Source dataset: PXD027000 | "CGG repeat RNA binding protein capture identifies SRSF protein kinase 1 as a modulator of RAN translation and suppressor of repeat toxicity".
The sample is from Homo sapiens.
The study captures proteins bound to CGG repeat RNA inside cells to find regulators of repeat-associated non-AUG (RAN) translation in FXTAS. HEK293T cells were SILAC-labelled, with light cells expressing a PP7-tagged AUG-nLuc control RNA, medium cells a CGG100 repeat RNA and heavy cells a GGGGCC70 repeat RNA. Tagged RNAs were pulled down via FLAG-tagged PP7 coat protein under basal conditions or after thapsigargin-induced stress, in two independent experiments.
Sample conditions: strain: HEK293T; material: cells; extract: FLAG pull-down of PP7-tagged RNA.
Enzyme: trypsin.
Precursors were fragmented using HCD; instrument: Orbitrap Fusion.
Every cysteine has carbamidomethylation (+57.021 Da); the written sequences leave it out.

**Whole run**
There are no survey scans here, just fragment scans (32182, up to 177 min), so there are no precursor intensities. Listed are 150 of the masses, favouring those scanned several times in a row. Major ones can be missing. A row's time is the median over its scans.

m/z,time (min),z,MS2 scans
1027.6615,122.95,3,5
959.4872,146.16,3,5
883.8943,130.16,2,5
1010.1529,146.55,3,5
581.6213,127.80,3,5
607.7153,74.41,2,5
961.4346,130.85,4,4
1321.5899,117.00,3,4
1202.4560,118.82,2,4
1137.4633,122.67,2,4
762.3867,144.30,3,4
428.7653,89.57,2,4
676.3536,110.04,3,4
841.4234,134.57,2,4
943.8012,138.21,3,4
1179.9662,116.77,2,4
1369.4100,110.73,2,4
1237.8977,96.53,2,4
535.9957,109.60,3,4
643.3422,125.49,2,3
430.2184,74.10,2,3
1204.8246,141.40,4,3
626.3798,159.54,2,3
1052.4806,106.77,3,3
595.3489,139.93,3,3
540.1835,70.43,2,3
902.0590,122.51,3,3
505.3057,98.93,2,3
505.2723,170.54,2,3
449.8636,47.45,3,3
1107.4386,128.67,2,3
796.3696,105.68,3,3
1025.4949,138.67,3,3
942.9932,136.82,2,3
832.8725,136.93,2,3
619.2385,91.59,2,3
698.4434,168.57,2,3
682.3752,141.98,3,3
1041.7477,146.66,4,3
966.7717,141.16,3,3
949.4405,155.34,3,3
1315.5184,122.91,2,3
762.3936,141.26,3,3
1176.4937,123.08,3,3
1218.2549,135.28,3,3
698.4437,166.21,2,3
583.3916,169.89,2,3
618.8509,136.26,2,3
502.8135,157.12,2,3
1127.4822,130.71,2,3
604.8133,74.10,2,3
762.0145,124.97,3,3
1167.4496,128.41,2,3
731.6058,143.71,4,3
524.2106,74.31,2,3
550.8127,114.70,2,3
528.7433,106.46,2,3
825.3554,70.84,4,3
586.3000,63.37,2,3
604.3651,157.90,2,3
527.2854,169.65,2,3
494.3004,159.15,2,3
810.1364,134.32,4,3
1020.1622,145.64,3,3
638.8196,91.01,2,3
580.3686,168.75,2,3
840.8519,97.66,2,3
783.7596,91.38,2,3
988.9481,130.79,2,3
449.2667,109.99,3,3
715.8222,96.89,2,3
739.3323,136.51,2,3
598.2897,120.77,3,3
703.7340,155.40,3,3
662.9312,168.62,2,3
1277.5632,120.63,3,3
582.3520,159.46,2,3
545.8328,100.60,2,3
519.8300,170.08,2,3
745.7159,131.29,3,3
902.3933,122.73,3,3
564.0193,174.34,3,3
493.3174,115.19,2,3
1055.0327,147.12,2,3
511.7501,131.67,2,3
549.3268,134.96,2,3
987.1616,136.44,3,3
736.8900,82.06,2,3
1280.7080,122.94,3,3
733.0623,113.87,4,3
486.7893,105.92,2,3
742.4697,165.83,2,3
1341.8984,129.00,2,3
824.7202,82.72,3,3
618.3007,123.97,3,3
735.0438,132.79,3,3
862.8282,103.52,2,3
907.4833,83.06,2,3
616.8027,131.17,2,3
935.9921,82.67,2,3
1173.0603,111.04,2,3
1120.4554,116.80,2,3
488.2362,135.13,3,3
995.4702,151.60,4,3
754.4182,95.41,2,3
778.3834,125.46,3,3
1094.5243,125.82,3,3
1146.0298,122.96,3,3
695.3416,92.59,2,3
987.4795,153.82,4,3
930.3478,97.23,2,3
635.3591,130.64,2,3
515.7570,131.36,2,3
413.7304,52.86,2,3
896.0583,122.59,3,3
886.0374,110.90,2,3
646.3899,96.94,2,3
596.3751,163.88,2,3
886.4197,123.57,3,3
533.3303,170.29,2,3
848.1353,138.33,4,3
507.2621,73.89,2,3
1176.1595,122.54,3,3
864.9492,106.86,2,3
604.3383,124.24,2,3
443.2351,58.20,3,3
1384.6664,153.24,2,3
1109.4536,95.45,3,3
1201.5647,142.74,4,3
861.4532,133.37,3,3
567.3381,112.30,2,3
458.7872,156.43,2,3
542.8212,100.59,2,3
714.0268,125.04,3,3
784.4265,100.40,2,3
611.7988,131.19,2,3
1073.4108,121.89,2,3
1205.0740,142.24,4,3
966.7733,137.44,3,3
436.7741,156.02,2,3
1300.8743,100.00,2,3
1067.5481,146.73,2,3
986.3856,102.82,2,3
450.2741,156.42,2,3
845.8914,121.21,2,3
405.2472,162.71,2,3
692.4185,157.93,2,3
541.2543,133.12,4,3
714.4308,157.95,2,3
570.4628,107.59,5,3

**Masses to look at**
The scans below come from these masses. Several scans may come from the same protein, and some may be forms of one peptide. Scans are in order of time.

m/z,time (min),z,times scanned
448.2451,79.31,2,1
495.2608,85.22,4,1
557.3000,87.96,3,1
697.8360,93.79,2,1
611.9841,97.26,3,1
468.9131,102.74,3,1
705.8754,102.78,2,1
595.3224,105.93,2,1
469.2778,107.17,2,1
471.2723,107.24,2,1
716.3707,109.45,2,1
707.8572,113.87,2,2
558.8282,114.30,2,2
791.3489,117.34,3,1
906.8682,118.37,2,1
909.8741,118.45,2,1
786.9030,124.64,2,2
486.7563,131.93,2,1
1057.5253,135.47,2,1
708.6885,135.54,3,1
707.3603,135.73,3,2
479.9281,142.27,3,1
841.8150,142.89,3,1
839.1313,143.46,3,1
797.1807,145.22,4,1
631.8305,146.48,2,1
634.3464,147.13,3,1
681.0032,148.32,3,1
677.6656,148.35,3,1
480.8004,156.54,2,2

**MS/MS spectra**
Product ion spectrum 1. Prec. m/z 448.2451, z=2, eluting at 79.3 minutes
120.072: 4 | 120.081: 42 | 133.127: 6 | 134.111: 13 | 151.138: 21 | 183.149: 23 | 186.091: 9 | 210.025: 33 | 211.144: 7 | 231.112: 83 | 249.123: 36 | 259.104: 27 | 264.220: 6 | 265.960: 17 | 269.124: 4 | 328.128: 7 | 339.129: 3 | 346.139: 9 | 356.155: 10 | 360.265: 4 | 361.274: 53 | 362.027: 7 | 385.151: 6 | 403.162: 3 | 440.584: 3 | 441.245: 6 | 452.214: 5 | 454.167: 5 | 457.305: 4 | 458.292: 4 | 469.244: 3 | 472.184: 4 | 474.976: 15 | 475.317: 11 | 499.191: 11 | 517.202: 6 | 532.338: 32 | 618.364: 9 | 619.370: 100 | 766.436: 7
Sequences that fit:
- EFSGNPIK[Label:2H(4)] - 99%
From: RNA-binding protein FUS (FUS, P35637)
Peak labels: 151.138 y1 | 264.220 y2 | 361.274 y3 | 475.317 y4 | 532.338 y5 | 619.370 y6 | 766.436 y7 | 133.127 y1-H2O | 134.111 y1-NH3 | 457.305 y4-H2O | 458.292 y4-NH3 | 259.104 b2-H2O | 346.139 b3-H2O | 403.162 b4-H2O | 517.202 b5-H2O | 249.123 a2 | 183.149 PI-CO internal | 211.144 PI internal | 269.124 GNP internal | 356.155 SGNP internal | 120.081 immonium F

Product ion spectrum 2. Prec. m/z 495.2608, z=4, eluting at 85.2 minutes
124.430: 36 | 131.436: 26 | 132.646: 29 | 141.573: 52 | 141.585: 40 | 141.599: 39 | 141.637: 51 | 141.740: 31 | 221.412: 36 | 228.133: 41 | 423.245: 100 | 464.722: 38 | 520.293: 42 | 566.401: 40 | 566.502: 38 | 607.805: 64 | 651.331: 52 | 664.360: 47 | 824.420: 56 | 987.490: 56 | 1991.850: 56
Sequences that fit:
- K[Label:13C(6)15N(2)]TGQPMINLYTDR[Label:13C(6)15N(4)]ETGK[Label:13C(6)15N(2)] - 90%
From: RNA-binding protein FUS (FUS, P35637)
Peak labels: 824.420 y7 | 987.490 y8 | 607.805 y10²⁺ | 664.360 y11²⁺ | 423.245 b4 | 520.293 b5 | 651.331 b6 | 228.133 IN internal

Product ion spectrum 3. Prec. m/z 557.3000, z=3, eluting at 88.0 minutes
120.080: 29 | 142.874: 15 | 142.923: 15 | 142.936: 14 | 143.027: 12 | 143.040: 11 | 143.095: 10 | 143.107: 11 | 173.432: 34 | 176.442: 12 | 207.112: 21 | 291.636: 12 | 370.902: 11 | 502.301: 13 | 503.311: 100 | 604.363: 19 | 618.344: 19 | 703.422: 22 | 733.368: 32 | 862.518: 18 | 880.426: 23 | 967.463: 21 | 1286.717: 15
Sequences that fit:
- LK[Label:2H(4)]GEATVSFDDPPSAK[Label:2H(4)] - 90%
From: RNA-binding protein FUS (FUS, P35637)
Peak labels: 618.344 y6 | 733.368 y7 | 880.426 y8 | 967.463 y9 | 503.311 b5 | 604.363 b6 | 703.422 b7 | 120.080 immonium F

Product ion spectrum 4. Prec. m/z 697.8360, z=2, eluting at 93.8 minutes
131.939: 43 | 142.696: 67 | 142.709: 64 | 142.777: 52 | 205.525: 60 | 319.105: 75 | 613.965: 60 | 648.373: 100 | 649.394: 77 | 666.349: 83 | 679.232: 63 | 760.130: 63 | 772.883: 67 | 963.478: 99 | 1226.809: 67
Sequences that fit:
- SCALAEDPQELR[Label:13C(6)] - 65%
From: Cell division cycle and apoptosis regulator protein 1 (CCAR1, Q8IX12), if the peptide is right
Peak labels: 648.373 y5 | 963.478 y8 | 319.105 b3

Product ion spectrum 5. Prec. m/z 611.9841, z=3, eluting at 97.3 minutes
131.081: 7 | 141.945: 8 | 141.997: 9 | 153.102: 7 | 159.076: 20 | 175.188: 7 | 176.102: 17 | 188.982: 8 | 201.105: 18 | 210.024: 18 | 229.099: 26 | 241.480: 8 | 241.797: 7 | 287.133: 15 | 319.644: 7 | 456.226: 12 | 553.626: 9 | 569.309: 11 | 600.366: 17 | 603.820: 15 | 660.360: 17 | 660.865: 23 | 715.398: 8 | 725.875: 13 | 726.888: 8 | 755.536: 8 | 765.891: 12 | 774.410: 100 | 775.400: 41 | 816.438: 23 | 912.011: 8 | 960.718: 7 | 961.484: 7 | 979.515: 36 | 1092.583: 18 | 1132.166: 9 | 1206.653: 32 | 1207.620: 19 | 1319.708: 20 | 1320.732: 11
Sequences that fit:
- TGQPMINLYTDR[Label:13C(6)]ETGK[Label:2H(4)] - 99%
From: RNA-binding protein FUS (FUS, P35637)
Peak labels: 600.366 y5 | 715.398 y6 | 816.438 y7 | 979.515 y8 | 1092.583 y9 | 603.820 y10²⁺ | 1319.708 y11 | 660.360 y11²⁺ | 725.875 y12²⁺ | 774.410 y13²⁺ | 159.076 b2 | 287.133 b3 | 961.484 y8-H2O | 765.891 y13-NH3²⁺ | 131.081 a2 | 201.105 PM-CO internal | 229.099 PM internal | 456.226 PMIN internal | 569.309 PMINL internal | 660.865 y11²⁺ isotope

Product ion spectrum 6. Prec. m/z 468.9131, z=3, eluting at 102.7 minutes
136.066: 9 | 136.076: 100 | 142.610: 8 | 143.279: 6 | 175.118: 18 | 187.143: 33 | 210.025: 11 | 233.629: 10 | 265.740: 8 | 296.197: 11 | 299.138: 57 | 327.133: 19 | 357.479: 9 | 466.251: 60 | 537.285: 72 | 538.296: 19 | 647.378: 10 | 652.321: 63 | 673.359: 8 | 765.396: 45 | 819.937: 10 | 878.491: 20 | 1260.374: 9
Sequences that fit:
- YYVTIIDAPGHR - 99%
From: Elongation factor 1-alpha 1 (EEF1A1, P68104) (or a close relative)
Peak labels: 175.118 y1 | 466.251 y4 | 233.629 y4²⁺ | 537.285 y5 | 652.321 y6 | 765.396 y7 | 878.491 y8 | 327.133 b2 | 299.138 a2 | 136.076 immonium Y

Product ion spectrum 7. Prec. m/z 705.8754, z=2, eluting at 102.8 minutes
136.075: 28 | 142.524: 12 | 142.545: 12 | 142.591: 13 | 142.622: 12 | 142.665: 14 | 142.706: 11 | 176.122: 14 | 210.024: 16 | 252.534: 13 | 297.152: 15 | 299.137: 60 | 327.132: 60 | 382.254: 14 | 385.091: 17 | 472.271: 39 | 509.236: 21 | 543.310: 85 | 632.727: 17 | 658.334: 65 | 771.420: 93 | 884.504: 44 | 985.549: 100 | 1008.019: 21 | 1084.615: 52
Against scan 6, the neutral mass is about 6.02 Da heavier. Recurring here: that scan's b2. Shifted by that mass: scan 6's y4 to 472.271, y5 to 543.310, y6 to 658.334, y7 to 771.420, y8 to 884.504.
Sequences that fit:
- YYVTIIDAPGHR[Label:13C(6)] - 99%
From: Elongation factor 1-alpha 1 (EEF1A1, P68104) (or a close relative)
Peak labels: 472.271 y4 | 543.310 y5 | 658.334 y6 | 771.420 y7 | 884.504 y8 | 985.549 y9 | 1084.615 y10 | 327.132 b2 | 509.236 b4-H2O | 299.137 a2 | 136.075 immonium Y

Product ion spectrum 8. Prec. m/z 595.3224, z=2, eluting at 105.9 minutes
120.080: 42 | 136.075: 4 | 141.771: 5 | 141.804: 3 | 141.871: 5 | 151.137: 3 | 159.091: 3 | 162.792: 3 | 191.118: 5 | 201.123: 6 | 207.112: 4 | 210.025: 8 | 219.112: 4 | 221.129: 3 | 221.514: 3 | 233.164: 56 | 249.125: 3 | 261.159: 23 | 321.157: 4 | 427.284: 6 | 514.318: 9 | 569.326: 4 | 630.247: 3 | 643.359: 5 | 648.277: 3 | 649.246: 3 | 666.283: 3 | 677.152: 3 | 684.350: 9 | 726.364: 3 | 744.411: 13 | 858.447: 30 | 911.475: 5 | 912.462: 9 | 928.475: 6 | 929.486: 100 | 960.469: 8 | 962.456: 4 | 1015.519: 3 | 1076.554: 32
Sequences that fit:
- IFANTESYLK[Label:2H(4)] - 99%
From: Nuclear cap-binding protein subunit 1 (NCBP1, Q09161)
Peak labels: 151.137 y1 | 427.284 y3 | 514.318 y4 | 643.359 y5 | 744.411 y6 | 858.447 y7 | 929.486 y8 | 1076.554 y9 | 261.159 b2 | 911.475 y8-H2O | 912.462 y8-NH3 | 233.164 a2 | 191.118 FA-CO internal | 219.112 FA internal | 120.080 immonium F | 136.075 immonium Y

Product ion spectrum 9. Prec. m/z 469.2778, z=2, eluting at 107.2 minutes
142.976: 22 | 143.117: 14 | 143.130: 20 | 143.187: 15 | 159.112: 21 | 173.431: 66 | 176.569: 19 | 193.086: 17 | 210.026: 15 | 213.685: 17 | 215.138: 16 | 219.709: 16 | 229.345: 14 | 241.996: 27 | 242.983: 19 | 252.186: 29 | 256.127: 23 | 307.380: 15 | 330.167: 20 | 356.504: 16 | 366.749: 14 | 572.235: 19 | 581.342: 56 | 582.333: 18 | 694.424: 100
Sequences that fit:
- SGVLDTLTK[Label:2H(4)] - 70%
From: c-Myc-binding protein (MYCBP, Q99417), if the peptide is right
Peak labels: 252.186 y2 | 581.342 y5 | 694.424 y6 | 330.167 LDT internal

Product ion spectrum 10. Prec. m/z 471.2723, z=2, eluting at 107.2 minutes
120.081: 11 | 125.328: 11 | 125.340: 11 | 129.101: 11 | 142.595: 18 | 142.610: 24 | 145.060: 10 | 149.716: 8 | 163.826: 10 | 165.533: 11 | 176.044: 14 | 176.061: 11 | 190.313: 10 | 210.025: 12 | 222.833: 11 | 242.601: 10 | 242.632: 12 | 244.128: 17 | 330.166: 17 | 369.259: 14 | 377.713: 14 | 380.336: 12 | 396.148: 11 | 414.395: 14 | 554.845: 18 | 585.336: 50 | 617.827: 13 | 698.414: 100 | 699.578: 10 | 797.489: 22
Sequences that fit:
- SGVLDTLTK[Label:13C(6)15N(2)] - 95%
From: c-Myc-binding protein (MYCBP, Q99417)
Peak labels: 369.259 y3 | 585.336 y5 | 698.414 y6 | 797.489 y7 | 145.060 b2 | 244.128 b3 | 330.166 LDT internal

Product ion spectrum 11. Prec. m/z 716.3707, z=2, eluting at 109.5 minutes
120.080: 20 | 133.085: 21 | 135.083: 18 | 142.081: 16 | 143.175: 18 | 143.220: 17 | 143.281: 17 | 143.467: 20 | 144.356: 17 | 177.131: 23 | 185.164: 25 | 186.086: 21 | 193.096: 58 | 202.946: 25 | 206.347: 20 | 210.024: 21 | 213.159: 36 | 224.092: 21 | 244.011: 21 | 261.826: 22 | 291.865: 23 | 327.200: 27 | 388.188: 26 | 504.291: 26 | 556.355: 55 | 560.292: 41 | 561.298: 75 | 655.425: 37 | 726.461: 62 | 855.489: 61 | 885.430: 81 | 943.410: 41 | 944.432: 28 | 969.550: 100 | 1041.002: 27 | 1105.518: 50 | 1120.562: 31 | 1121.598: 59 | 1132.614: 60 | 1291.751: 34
Sequences that fit:
- ANNYNEAVYLVR[Label:13C(6)] - 99%
From: Nuclear cap-binding protein subunit 1 (NCBP1, Q09161)
Peak labels: 556.355 y4 | 655.425 y5 | 726.461 y6 | 855.489 y7 | 969.550 y8 | 1132.614 y9 | 186.086 b2

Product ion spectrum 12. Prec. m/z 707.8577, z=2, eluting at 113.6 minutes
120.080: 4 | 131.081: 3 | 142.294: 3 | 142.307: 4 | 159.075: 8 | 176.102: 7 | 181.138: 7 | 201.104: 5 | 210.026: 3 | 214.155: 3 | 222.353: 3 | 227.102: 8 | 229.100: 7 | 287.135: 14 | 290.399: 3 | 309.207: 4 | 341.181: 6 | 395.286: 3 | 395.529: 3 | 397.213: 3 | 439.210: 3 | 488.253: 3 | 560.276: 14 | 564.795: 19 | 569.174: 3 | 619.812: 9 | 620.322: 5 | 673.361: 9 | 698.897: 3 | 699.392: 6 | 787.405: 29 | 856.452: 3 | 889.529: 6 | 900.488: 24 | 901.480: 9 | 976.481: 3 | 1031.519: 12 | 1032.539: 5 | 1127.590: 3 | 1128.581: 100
Relative to scan 5, the neutral mass is about 419.23 Da lighter. The peaks in common include that scan's b2 and b3. Shifted by that mass: scan 5's y5 to 181.138 (y1 here), y7 to 397.213 (y3 here), y8 to 560.276 (y4 here), y9 to 673.361 (y5 here), y11 to 900.488 (y7 here).
Sequences that fit:
- TGQPMINLYTDR[Label:13C(6)] - 99%
From: RNA-binding protein FUS (FUS, P35637)
Peak labels: 181.138 y1 | 397.213 y3 | 560.276 y4 | 673.361 y5 | 787.405 y6 | 900.488 y7 | 1031.519 y8 | 1128.581 y9 | 564.795 y9²⁺ | 159.075 b2 | 287.135 b3 | 619.812 y10-H2O²⁺ | 131.081 a2 | 201.104 PM-CO internal | 229.100 PM internal

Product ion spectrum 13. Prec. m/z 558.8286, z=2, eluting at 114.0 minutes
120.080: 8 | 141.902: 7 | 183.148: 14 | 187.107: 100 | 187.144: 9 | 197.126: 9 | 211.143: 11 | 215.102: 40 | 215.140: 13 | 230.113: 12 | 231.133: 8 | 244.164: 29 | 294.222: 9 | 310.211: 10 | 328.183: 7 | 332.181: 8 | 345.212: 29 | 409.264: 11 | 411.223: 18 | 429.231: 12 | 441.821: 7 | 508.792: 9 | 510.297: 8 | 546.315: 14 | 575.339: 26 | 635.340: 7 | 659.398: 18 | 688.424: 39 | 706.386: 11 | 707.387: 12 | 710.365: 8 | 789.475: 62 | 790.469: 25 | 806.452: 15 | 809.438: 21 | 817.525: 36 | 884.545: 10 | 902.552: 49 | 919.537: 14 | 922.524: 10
Sequences that fit:
- VDITFIPRR - 85%
From: Ankyrin repeat and EF-hand domain-containing protein 1 (ANKEF1, Q9NU02)
Peak labels: 688.424 y5 | 789.475 y6 | 902.552 y7 | 215.102 b2 | 328.183 b3 | 429.231 b4 | 884.545 y7-H2O | 411.223 b4-H2O | 187.107 a2 | 183.148 IP-CO internal | 187.144 IT-CO internal | 197.126 IT-H2O internal | 211.143 IP internal | 215.140 IT internal | 120.080 immonium F

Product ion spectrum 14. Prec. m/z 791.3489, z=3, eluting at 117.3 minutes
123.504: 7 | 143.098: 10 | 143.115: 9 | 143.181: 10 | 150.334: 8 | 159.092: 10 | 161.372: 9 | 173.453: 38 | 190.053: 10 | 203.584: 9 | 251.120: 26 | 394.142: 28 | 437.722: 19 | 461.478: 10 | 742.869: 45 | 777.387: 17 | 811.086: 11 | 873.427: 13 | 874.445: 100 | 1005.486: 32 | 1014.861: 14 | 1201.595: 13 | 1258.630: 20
Sequences that fit:
- MFDYTDDPEGPVMPGSHSVER[Label:13C(6)] - 90%
From: Nuclear cap-binding protein subunit 1 (NCBP1, Q09161)
Peak labels: 777.387 y7 | 874.445 y8 | 437.722 y8²⁺ | 1005.486 y9 | 1201.595 y11 | 1258.630 y12 | 742.869 y14²⁺ | 394.142 b3 | 251.120 a2

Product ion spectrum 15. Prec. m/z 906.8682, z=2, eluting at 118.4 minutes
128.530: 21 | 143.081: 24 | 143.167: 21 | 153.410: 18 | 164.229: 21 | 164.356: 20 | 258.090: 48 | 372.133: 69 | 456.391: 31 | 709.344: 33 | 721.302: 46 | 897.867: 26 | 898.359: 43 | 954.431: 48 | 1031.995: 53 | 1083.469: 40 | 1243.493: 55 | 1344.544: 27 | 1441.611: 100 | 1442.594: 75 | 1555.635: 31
Sequences that fit:
- CPNPTCENMNFSWR - 99%
From: RNA-binding protein FUS (FUS, P35637)
Peak labels: 709.344 y5 | 954.431 y7 | 1083.469 y8 | 1243.493 y9 | 1344.544 y10 | 1441.611 y11 | 721.302 y11²⁺ | 1555.635 y12 | 258.090 b2 | 372.133 b3 | 897.867 prec-H2O²⁺ | 898.359 prec-NH3²⁺

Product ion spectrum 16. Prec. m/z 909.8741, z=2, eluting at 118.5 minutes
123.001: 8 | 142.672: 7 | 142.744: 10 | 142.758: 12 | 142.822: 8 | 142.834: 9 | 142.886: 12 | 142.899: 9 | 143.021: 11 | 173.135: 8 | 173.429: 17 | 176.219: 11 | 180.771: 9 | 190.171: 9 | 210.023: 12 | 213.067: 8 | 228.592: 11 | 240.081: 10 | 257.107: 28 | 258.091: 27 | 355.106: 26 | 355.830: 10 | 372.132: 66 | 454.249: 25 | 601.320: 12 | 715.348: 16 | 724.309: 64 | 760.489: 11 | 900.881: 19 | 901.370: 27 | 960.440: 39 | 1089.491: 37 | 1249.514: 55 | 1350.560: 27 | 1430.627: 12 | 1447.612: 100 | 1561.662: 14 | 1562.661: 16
Compared with scan 15, this peptide measures about 6.01 Da heavier. The peaks in common include scan 15's b2 and b3. Shifted by that mass: scan 15's y5 to 715.348, y7 to 960.440, y8 to 1089.491, y9 to 1249.514, y10 to 1350.560.
Sequences that fit:
- CPNPTCENMNFSWR[Label:13C(6)] - 99%
From: RNA-binding protein FUS (FUS, P35637)
Peak labels: 454.249 y3 | 601.320 y4 | 715.348 y5 | 960.440 y7 | 1089.491 y8 | 1249.514 y9 | 1350.560 y10 | 1447.612 y11 | 724.309 y11²⁺ | 1561.662 y12 | 258.091 b2 | 372.132 b3 | 240.081 b2-H2O | 355.106 b3-NH3 | 900.881 prec-H2O²⁺ | 901.370 prec-NH3²⁺ | 1562.661 y12 isotope

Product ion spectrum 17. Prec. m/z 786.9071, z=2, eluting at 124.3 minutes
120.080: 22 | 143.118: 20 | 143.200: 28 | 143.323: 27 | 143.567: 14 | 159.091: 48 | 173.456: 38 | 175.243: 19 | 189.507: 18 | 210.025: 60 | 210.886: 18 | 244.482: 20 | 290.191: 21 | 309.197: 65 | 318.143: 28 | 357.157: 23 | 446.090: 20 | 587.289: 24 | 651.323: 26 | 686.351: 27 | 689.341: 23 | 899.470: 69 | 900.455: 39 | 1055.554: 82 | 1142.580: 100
Sequences that fit:
- YGPLSGVNVVYDQR[Label:13C(6)] - 99%
From: Transformer-2 protein homolog alpha (TRA2A, Q13595)
Peak labels: 309.197 y2 | 587.289 y4 | 686.351 y5 | 899.470 y7 | 1055.554 y9 | 1142.580 y10 | 318.143 b3

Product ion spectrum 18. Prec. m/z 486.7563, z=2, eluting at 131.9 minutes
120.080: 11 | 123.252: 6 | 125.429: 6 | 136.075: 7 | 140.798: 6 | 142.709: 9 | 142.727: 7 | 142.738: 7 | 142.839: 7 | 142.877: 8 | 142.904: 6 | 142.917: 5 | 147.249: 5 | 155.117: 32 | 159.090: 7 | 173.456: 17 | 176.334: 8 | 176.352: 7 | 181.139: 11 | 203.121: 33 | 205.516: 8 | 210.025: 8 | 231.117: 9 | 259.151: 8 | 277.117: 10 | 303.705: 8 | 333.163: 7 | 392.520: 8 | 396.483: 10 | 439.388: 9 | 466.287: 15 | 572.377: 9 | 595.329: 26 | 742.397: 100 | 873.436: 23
Sequences that fit:
- VMFEVWR[Label:13C(6)] - 99%
From: Nuclear cap-binding protein subunit 1 (NCBP1, Q09161)
Peak labels: 181.139 y1 | 466.287 y3 | 595.329 y4 | 742.397 y5 | 873.436 y6 | 231.117 b2 | 203.121 a2 | 277.117 FE internal | 120.080 immonium F | 159.090 immonium W

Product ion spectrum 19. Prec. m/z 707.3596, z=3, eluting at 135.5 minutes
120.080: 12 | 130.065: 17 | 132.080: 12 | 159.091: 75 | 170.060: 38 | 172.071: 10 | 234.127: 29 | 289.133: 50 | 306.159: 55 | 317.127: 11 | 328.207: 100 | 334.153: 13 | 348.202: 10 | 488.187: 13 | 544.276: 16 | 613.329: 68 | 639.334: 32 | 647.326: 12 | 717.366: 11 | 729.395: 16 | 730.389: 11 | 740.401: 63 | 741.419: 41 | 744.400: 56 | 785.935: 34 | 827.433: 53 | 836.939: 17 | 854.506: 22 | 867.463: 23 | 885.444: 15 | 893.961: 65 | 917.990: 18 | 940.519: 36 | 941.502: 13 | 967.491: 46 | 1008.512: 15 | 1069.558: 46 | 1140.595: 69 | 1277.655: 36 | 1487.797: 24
Sequences that fit:
- WFNGQPIHAELSPVTDFR[Label:13C(6)] - 99%
From: Splicing factor U2AF 35 kDa subunit (U2AF1, Q01081)
Peak labels: 328.207 y2 | 544.276 y4 | 740.401 y6 | 827.433 y7 | 940.519 y8 | 1069.558 y9 | 1140.595 y10 | 1277.655 y11 | 639.334 y11²⁺ | 1487.797 y13 | 744.400 y13²⁺ | 836.939 y15²⁺ | 893.961 y16²⁺ | 967.491 y17²⁺ | 334.153 b2 | 647.326 b11²⁺ | 885.444 y16-NH3²⁺ | 488.187 b4-NH3 | 306.159 a2 | 172.071 NG internal | 348.202 PIH internal | 120.080 immonium F | 159.091 immonium W

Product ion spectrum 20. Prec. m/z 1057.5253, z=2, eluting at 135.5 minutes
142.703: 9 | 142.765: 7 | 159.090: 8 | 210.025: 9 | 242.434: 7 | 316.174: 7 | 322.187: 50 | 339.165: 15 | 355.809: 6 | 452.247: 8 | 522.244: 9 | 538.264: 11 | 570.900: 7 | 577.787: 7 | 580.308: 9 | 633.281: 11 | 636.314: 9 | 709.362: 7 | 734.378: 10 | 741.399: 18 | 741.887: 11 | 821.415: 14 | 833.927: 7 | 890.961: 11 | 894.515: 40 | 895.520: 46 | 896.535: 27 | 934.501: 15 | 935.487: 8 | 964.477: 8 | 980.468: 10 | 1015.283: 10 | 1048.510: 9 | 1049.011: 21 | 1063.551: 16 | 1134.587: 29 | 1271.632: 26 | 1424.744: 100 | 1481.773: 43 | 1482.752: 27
Compared with scan 19, this peptide measures about 6.02 Da lighter. Moved by the same mass: that scan's y2 to 322.187, y4 to 538.264, y6 to 734.378, y7 to 821.415, y8 to 934.501.
Sequences that fit:
- WFNGQPIHAELSPVTDFR - 99%
From: Splicing factor U2AF 35 kDa subunit (U2AF1, Q01081)
Peak labels: 322.187 y2 | 538.264 y4 | 734.378 y6 | 821.415 y7 | 934.501 y8 | 1063.551 y9 | 1134.587 y10 | 1271.632 y11 | 636.314 y11²⁺ | 1481.773 y13 | 741.399 y13²⁺ | 833.927 y15²⁺ | 890.961 y16²⁺ | 964.477 y17²⁺ | 633.281 b5 | 980.468 b8 | 1048.510 prec-H2O²⁺ | 1049.011 prec-NH3²⁺ | 159.090 immonium W

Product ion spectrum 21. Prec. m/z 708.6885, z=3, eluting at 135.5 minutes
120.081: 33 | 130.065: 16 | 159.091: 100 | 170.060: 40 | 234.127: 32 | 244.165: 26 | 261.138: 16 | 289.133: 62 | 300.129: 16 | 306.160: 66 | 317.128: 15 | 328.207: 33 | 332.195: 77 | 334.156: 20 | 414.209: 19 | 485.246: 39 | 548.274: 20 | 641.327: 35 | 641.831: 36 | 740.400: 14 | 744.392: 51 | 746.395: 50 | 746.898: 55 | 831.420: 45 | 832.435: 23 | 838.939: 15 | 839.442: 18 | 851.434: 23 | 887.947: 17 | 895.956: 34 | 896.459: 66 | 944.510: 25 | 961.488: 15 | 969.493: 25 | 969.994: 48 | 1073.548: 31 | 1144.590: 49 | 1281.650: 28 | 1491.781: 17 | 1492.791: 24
Compared with scan 20, the neutral mass is about 10.01 Da heavier. Shifted by that mass: scan 20's y2 to 332.195, y4 to 548.274, y6 to 744.392, y7 to 831.420, y8 to 944.510.
Sequences that fit:
- WFNGQPIHAELSPVTDFR[Label:13C(6)15N(4)] - 99%
From: Splicing factor U2AF 35 kDa subunit (U2AF1, Q01081)
Peak labels: 332.195 y2 | 548.274 y4 | 744.392 y6 | 831.420 y7 | 944.510 y8 | 1073.548 y9 | 1144.590 y10 | 1281.650 y11 | 641.327 y11²⁺ | 1491.781 y13 | 746.395 y13²⁺ | 838.939 y15²⁺ | 895.956 y16²⁺ | 969.493 y17²⁺ | 334.156 b2 | 306.160 a2 | 300.129 NGQ internal | 120.081 immonium F | 159.091 immonium W | 641.831 y11²⁺ isotope | 746.898 y13²⁺ isotope | 839.442 y15²⁺ isotope | 896.459 y16²⁺ isotope | 969.994 y17²⁺ isotope | 1492.791 y13 isotope

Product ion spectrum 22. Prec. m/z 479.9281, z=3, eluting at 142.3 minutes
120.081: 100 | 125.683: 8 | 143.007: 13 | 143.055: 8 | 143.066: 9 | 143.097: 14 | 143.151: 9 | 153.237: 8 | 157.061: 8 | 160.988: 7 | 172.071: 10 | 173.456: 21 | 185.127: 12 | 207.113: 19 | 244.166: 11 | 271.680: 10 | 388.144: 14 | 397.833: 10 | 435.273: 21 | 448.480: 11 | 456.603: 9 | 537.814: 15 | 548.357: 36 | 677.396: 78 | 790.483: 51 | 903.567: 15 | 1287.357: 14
Sequences that fit:
- FSEGNILELLHR[Label:13C(6)15N(4)] - 99%
From: Condensin complex subunit 3 (NCAPG, Q9BPX3)
Peak labels: 185.127 y1 | 435.273 y3 | 548.357 y4 | 677.396 y5 | 790.483 y6 | 903.567 y7 | 537.814 y9²⁺ | 207.113 a2 | 172.071 GN internal | 120.081 immonium F

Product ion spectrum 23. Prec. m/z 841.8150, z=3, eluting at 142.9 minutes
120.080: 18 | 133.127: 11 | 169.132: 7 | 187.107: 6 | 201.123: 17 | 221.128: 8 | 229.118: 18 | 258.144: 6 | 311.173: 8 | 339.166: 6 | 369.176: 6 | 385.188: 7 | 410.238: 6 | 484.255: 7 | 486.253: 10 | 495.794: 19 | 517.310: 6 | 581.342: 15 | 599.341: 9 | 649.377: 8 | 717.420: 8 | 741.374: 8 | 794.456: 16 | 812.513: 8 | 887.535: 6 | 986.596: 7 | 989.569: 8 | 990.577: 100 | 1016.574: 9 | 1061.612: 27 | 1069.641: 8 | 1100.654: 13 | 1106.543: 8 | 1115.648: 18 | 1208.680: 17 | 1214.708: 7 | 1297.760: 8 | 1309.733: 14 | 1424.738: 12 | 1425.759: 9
Sequences that fit:
- VETGVLK[Label:2H(4)]PGMVVTFAPVNVTTEVK[Label:2H(4)] - 90%
From: Elongation factor 1-alpha 1 (EEF1A1, P68104) (or a close relative)
Peak labels: 581.342 y5 | 794.456 y7 | 990.577 y9 | 495.794 y9²⁺ | 1061.612 y10 | 1208.680 y11 | 1309.733 y12 | 229.118 b2 | 486.253 b5 | 599.341 b6 | 1016.574 b10 | 1115.648 b11 | 1214.708 b12 | 133.127 y1-H2O | 369.176 b4-H2O | 1297.760 b13-H2O | 649.377 b13-H2O²⁺ | 201.123 a2 | 258.144 TGV internal | 311.173 PVN internal | 385.188 PGMV internal | 410.238 PVNV internal | 120.080 immonium F

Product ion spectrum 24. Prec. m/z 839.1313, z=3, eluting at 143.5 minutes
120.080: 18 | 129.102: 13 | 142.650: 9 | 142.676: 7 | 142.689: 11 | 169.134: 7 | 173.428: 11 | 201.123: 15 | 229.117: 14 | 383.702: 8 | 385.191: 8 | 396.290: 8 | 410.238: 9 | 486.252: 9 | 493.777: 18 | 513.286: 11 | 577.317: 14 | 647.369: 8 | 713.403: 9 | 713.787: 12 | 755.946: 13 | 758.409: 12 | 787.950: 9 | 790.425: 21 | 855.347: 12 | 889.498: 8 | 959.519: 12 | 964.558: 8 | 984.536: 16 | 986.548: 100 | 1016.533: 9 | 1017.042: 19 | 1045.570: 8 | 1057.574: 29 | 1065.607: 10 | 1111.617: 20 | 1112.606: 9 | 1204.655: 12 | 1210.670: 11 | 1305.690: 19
Sequences that fit:
- VETGVLKPGMVVTFAPVNVTTEVK - 90%
From: Elongation factor 1-alpha 1 (EEF1A1, P68104) (or a close relative)
Peak labels: 577.317 y5 | 790.425 y7 | 889.498 y8 | 986.548 y9 | 493.777 y9²⁺ | 1057.574 y10 | 1204.655 y11 | 1305.690 y12 | 229.117 b2 | 486.252 b5 | 1111.617 b11 | 1210.670 b12 | 129.102 y1-H2O | 647.369 b13-H2O²⁺ | 201.123 a2 | 385.191 PGMV internal | 410.238 PVNV internal | 120.080 immonium F

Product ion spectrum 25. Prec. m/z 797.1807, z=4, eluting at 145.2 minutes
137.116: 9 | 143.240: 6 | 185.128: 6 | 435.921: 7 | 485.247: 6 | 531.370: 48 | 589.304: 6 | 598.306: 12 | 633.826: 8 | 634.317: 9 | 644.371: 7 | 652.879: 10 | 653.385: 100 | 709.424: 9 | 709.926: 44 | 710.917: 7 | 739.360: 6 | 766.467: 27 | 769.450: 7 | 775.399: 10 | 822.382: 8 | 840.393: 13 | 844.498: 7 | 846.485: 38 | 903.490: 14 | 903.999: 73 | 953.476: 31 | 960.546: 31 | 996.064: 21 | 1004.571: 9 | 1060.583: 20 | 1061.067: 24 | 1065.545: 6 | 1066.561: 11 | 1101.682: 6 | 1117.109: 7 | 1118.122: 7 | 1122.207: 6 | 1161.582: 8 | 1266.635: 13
Sequences that fit:
- K[Label:13C(6)15N(2)]DGNASGTTLLEALDCILPPTR[Label:13C(6)15N(4)]PTDK[Label:13C(6)15N(2)]PLR[Label:13C(6)15N(4)] - 99%
From: Elongation factor 1-alpha 1 (EEF1A1, P68104) (or a close relative)
Peak labels: 185.128 y1 | 531.370 y4 | 844.498 y7 | 653.385 y11²⁺ | 435.921 y11³⁺ | 709.926 y12²⁺ | 766.467 y13²⁺ | 846.485 y14²⁺ | 903.999 y15²⁺ | 960.546 y16²⁺ | 996.064 y17²⁺ | 1060.583 y18²⁺ | 1117.109 y19²⁺ | 840.393 b9 | 953.476 b10 | 1066.561 b11 | 598.306 b12²⁺ | 1266.635 b13 | 633.826 b13²⁺ | 644.371 y11-H2O²⁺ | 822.382 b9-H2O | 589.304 b12-H2O²⁺

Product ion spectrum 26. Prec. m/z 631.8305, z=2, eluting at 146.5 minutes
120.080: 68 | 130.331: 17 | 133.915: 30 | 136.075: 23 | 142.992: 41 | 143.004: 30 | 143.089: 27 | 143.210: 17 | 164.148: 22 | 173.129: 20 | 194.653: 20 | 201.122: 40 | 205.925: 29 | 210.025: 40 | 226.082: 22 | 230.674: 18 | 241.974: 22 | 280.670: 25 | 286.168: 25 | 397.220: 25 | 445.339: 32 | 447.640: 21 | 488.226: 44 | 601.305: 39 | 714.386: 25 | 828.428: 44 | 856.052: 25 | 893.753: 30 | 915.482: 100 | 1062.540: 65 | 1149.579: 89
Sequences that fit:
- ISFSNIISDMK[Label:13C(6)15N(2)] - 99%
From: Small ribosomal subunit protein mS31 (MRPS31, Q92665)
Peak labels: 286.168 y2 | 488.226 y4 | 601.305 y5 | 714.386 y6 | 828.428 y7 | 915.482 y8 | 1062.540 y9 | 1149.579 y10 | 201.122 b2 | 173.129 a2 | 120.080 immonium F

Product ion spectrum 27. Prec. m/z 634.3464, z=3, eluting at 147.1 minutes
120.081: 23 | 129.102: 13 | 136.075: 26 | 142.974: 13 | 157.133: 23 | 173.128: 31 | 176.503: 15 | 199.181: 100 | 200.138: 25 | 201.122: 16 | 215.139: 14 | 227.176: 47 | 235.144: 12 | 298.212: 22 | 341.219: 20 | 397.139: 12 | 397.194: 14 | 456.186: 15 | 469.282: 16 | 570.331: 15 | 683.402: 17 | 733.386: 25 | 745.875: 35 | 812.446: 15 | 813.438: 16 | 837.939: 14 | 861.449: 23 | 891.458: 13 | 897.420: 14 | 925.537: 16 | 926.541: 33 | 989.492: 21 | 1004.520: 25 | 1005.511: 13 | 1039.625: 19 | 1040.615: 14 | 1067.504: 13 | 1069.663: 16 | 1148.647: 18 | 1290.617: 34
Sequences that fit:
- LIALSIDSVEDHLAWSK[Label:2H(4)] - 55%
From: Peroxiredoxin-6 (PRDX6, P30041), if the peptide is right
Peak labels: 989.492 y8 | 1290.617 y11 | 745.875 y13²⁺ | 837.939 y15²⁺ | 227.176 b2 | 298.212 b3 | 199.181 a2

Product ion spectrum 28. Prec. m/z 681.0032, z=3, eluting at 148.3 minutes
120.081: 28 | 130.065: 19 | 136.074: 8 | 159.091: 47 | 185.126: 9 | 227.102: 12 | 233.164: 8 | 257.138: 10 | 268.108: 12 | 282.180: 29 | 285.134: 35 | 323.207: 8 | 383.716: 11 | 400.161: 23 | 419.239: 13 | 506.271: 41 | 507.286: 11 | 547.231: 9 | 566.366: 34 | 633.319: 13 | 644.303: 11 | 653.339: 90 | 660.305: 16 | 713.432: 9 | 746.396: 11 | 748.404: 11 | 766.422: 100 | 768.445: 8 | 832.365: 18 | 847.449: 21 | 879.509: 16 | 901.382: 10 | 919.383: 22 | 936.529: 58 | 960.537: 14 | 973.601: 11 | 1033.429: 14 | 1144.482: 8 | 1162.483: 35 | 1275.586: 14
Sequences that fit:
- FHDFLGDSWGILFSHPR[Label:13C(6)15N(4)] - 99%
From: Peroxiredoxin-6 (PRDX6, P30041)
Peak labels: 185.126 y1 | 282.180 y2 | 419.239 y3 | 506.271 y4 | 653.339 y5 | 766.422 y6 | 383.716 y6²⁺ | 879.509 y7 | 936.529 y8 | 285.134 b2 | 400.161 b3 | 547.231 b4 | 660.305 b5 | 832.365 b7 | 919.383 b8 | 1162.483 b10 | 1275.586 b11 | 748.404 y6-H2O | 901.382 b8-H2O | 1144.482 b10-H2O | 257.138 a2 | 120.081 immonium F | 159.091 immonium W

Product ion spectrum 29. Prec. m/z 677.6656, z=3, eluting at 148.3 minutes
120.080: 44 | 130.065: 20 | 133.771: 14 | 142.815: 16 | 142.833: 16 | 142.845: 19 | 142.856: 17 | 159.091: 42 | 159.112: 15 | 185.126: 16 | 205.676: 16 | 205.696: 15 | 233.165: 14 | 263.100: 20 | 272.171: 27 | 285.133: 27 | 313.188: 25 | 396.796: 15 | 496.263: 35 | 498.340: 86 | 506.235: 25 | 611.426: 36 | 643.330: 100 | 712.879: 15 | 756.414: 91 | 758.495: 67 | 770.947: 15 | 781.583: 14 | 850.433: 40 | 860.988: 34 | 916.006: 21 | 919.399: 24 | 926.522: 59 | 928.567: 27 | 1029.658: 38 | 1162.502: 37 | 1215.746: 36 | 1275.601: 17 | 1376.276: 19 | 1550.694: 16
Compared with scan 28, the neutral mass is about 10.01 Da lighter. The peaks in common include scan 28's b2, b8 and b10. Moved by the same mass: scan 28's y2 to 272.171, y4 to 496.263, y5 to 643.330, y6 to 756.414, y8 to 926.522.
Sequences that fit:
- FHDFLGDSWGILFSHPR - 99%
From: Peroxiredoxin-6 (PRDX6, P30041)
Peak labels: 272.171 y2 | 496.263 y4 | 643.330 y5 | 756.414 y6 | 926.522 y8 | 285.133 b2 | 919.399 b8 | 1162.502 b10 | 263.100 DF internal | 120.080 immonium F | 159.091 immonium W

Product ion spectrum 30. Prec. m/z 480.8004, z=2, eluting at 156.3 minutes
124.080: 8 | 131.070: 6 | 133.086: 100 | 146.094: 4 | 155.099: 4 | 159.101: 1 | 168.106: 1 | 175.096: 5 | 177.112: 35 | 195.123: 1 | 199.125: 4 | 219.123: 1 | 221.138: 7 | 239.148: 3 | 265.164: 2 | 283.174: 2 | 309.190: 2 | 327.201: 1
Sequences that fit: no confident match

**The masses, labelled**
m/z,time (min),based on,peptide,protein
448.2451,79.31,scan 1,EFSGNPIK[Label:2H(4)],FUS
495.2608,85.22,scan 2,K[Label:13C(6)15N(2)]TGQPMINLYTDR[Label:13C(6)15N(4)]ETGK[Label:13C(6)15N(2)],FUS
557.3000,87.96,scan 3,LK[Label:2H(4)]GEATVSFDDPPSAK[Label:2H(4)],FUS
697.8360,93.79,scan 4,SCALAEDPQELR[Label:13C(6)] (uncertain),"CCAR1, if the peptide is right"
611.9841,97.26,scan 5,TGQPMINLYTDR[Label:13C(6)]ETGK[Label:2H(4)],FUS
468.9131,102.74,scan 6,YYVTIIDAPGHR,EEF1A1 (or a close relative)
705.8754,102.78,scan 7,YYVTIIDAPGHR[Label:13C(6)],EEF1A1 (or a close relative)
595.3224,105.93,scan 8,IFANTESYLK[Label:2H(4)],NCBP1
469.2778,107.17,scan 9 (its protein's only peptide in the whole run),SGVLDTLTK[Label:2H(4)] (uncertain),"MYCBP, if the peptide is right (rests on one peptide)"
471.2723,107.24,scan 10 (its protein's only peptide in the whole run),SGVLDTLTK[Label:13C(6)15N(2)],MYCBP (rests on one peptide)
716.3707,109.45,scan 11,ANNYNEAVYLVR[Label:13C(6)],NCBP1
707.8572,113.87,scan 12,TGQPMINLYTDR[Label:13C(6)],FUS
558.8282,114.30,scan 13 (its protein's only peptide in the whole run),VDITFIPRR,ANKEF1 (rests on one peptide)
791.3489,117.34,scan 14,MFDYTDDPEGPVMPGSHSVER[Label:13C(6)],NCBP1
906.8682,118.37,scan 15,CPNPTCENMNFSWR,FUS
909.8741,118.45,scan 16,CPNPTCENMNFSWR[Label:13C(6)],FUS
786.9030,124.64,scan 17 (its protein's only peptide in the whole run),YGPLSGVNVVYDQR[Label:13C(6)],TRA2A (rests on one peptide)
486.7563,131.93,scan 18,VMFEVWR[Label:13C(6)],NCBP1
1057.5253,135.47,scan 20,WFNGQPIHAELSPVTDFR,U2AF1
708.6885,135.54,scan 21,WFNGQPIHAELSPVTDFR[Label:13C(6)15N(4)],U2AF1
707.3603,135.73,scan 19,WFNGQPIHAELSPVTDFR[Label:13C(6)],U2AF1
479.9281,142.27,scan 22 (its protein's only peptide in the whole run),FSEGNILELLHR[Label:13C(6)15N(4)],NCAPG (rests on one peptide)
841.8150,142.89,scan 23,VETGVLK[Label:2H(4)]PGMVVTFAPVNVTTEVK[Label:2H(4)],EEF1A1 (or a close relative)
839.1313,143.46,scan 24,VETGVLKPGMVVTFAPVNVTTEVK,EEF1A1 (or a close relative)
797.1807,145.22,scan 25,K[Label:13C(6)15N(2)]DGNASGTTLLEALDCILPPTR[Label:13C(6)15N(4)]PTDK[Label:13C(6)15N(2)]PLR[Label:13C(6)15N(4)],EEF1A1 (or a close relative)
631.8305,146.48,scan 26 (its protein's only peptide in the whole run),ISFSNIISDMK[Label:13C(6)15N(2)],MRPS31 (rests on one peptide)
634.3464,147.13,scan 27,LIALSIDSVEDHLAWSK[Label:2H(4)] (uncertain),"PRDX6, if the peptide is right"
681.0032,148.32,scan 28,FHDFLGDSWGILFSHPR[Label:13C(6)15N(4)],PRDX6
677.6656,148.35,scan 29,FHDFLGDSWGILFSHPR,PRDX6
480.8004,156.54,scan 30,unlabelled,-

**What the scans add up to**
- Scans 1, 2, 3, 5, 12, 15 and 16: 6 peptides of RNA-binding protein FUS (FUS, P35637). These scans cover residues 316-348, 358-365 and 428-441 of its 526 residues.
- Scans 6, 7, 23, 24 and 25: 3 peptides of Elongation factor 1-alpha 1 (EEF1A1, P68104). These scans cover residues 85-96, 219-247 and 267-290 of its 462 residues. Each could also come from a close relative.
- Scans 8, 11, 14 and 18: 4 peptides of Nuclear cap-binding protein subunit 1 (NCBP1, Q09161). These scans cover residues 118-129, 195-204, 291-311 and 589-595 of its 790 residues.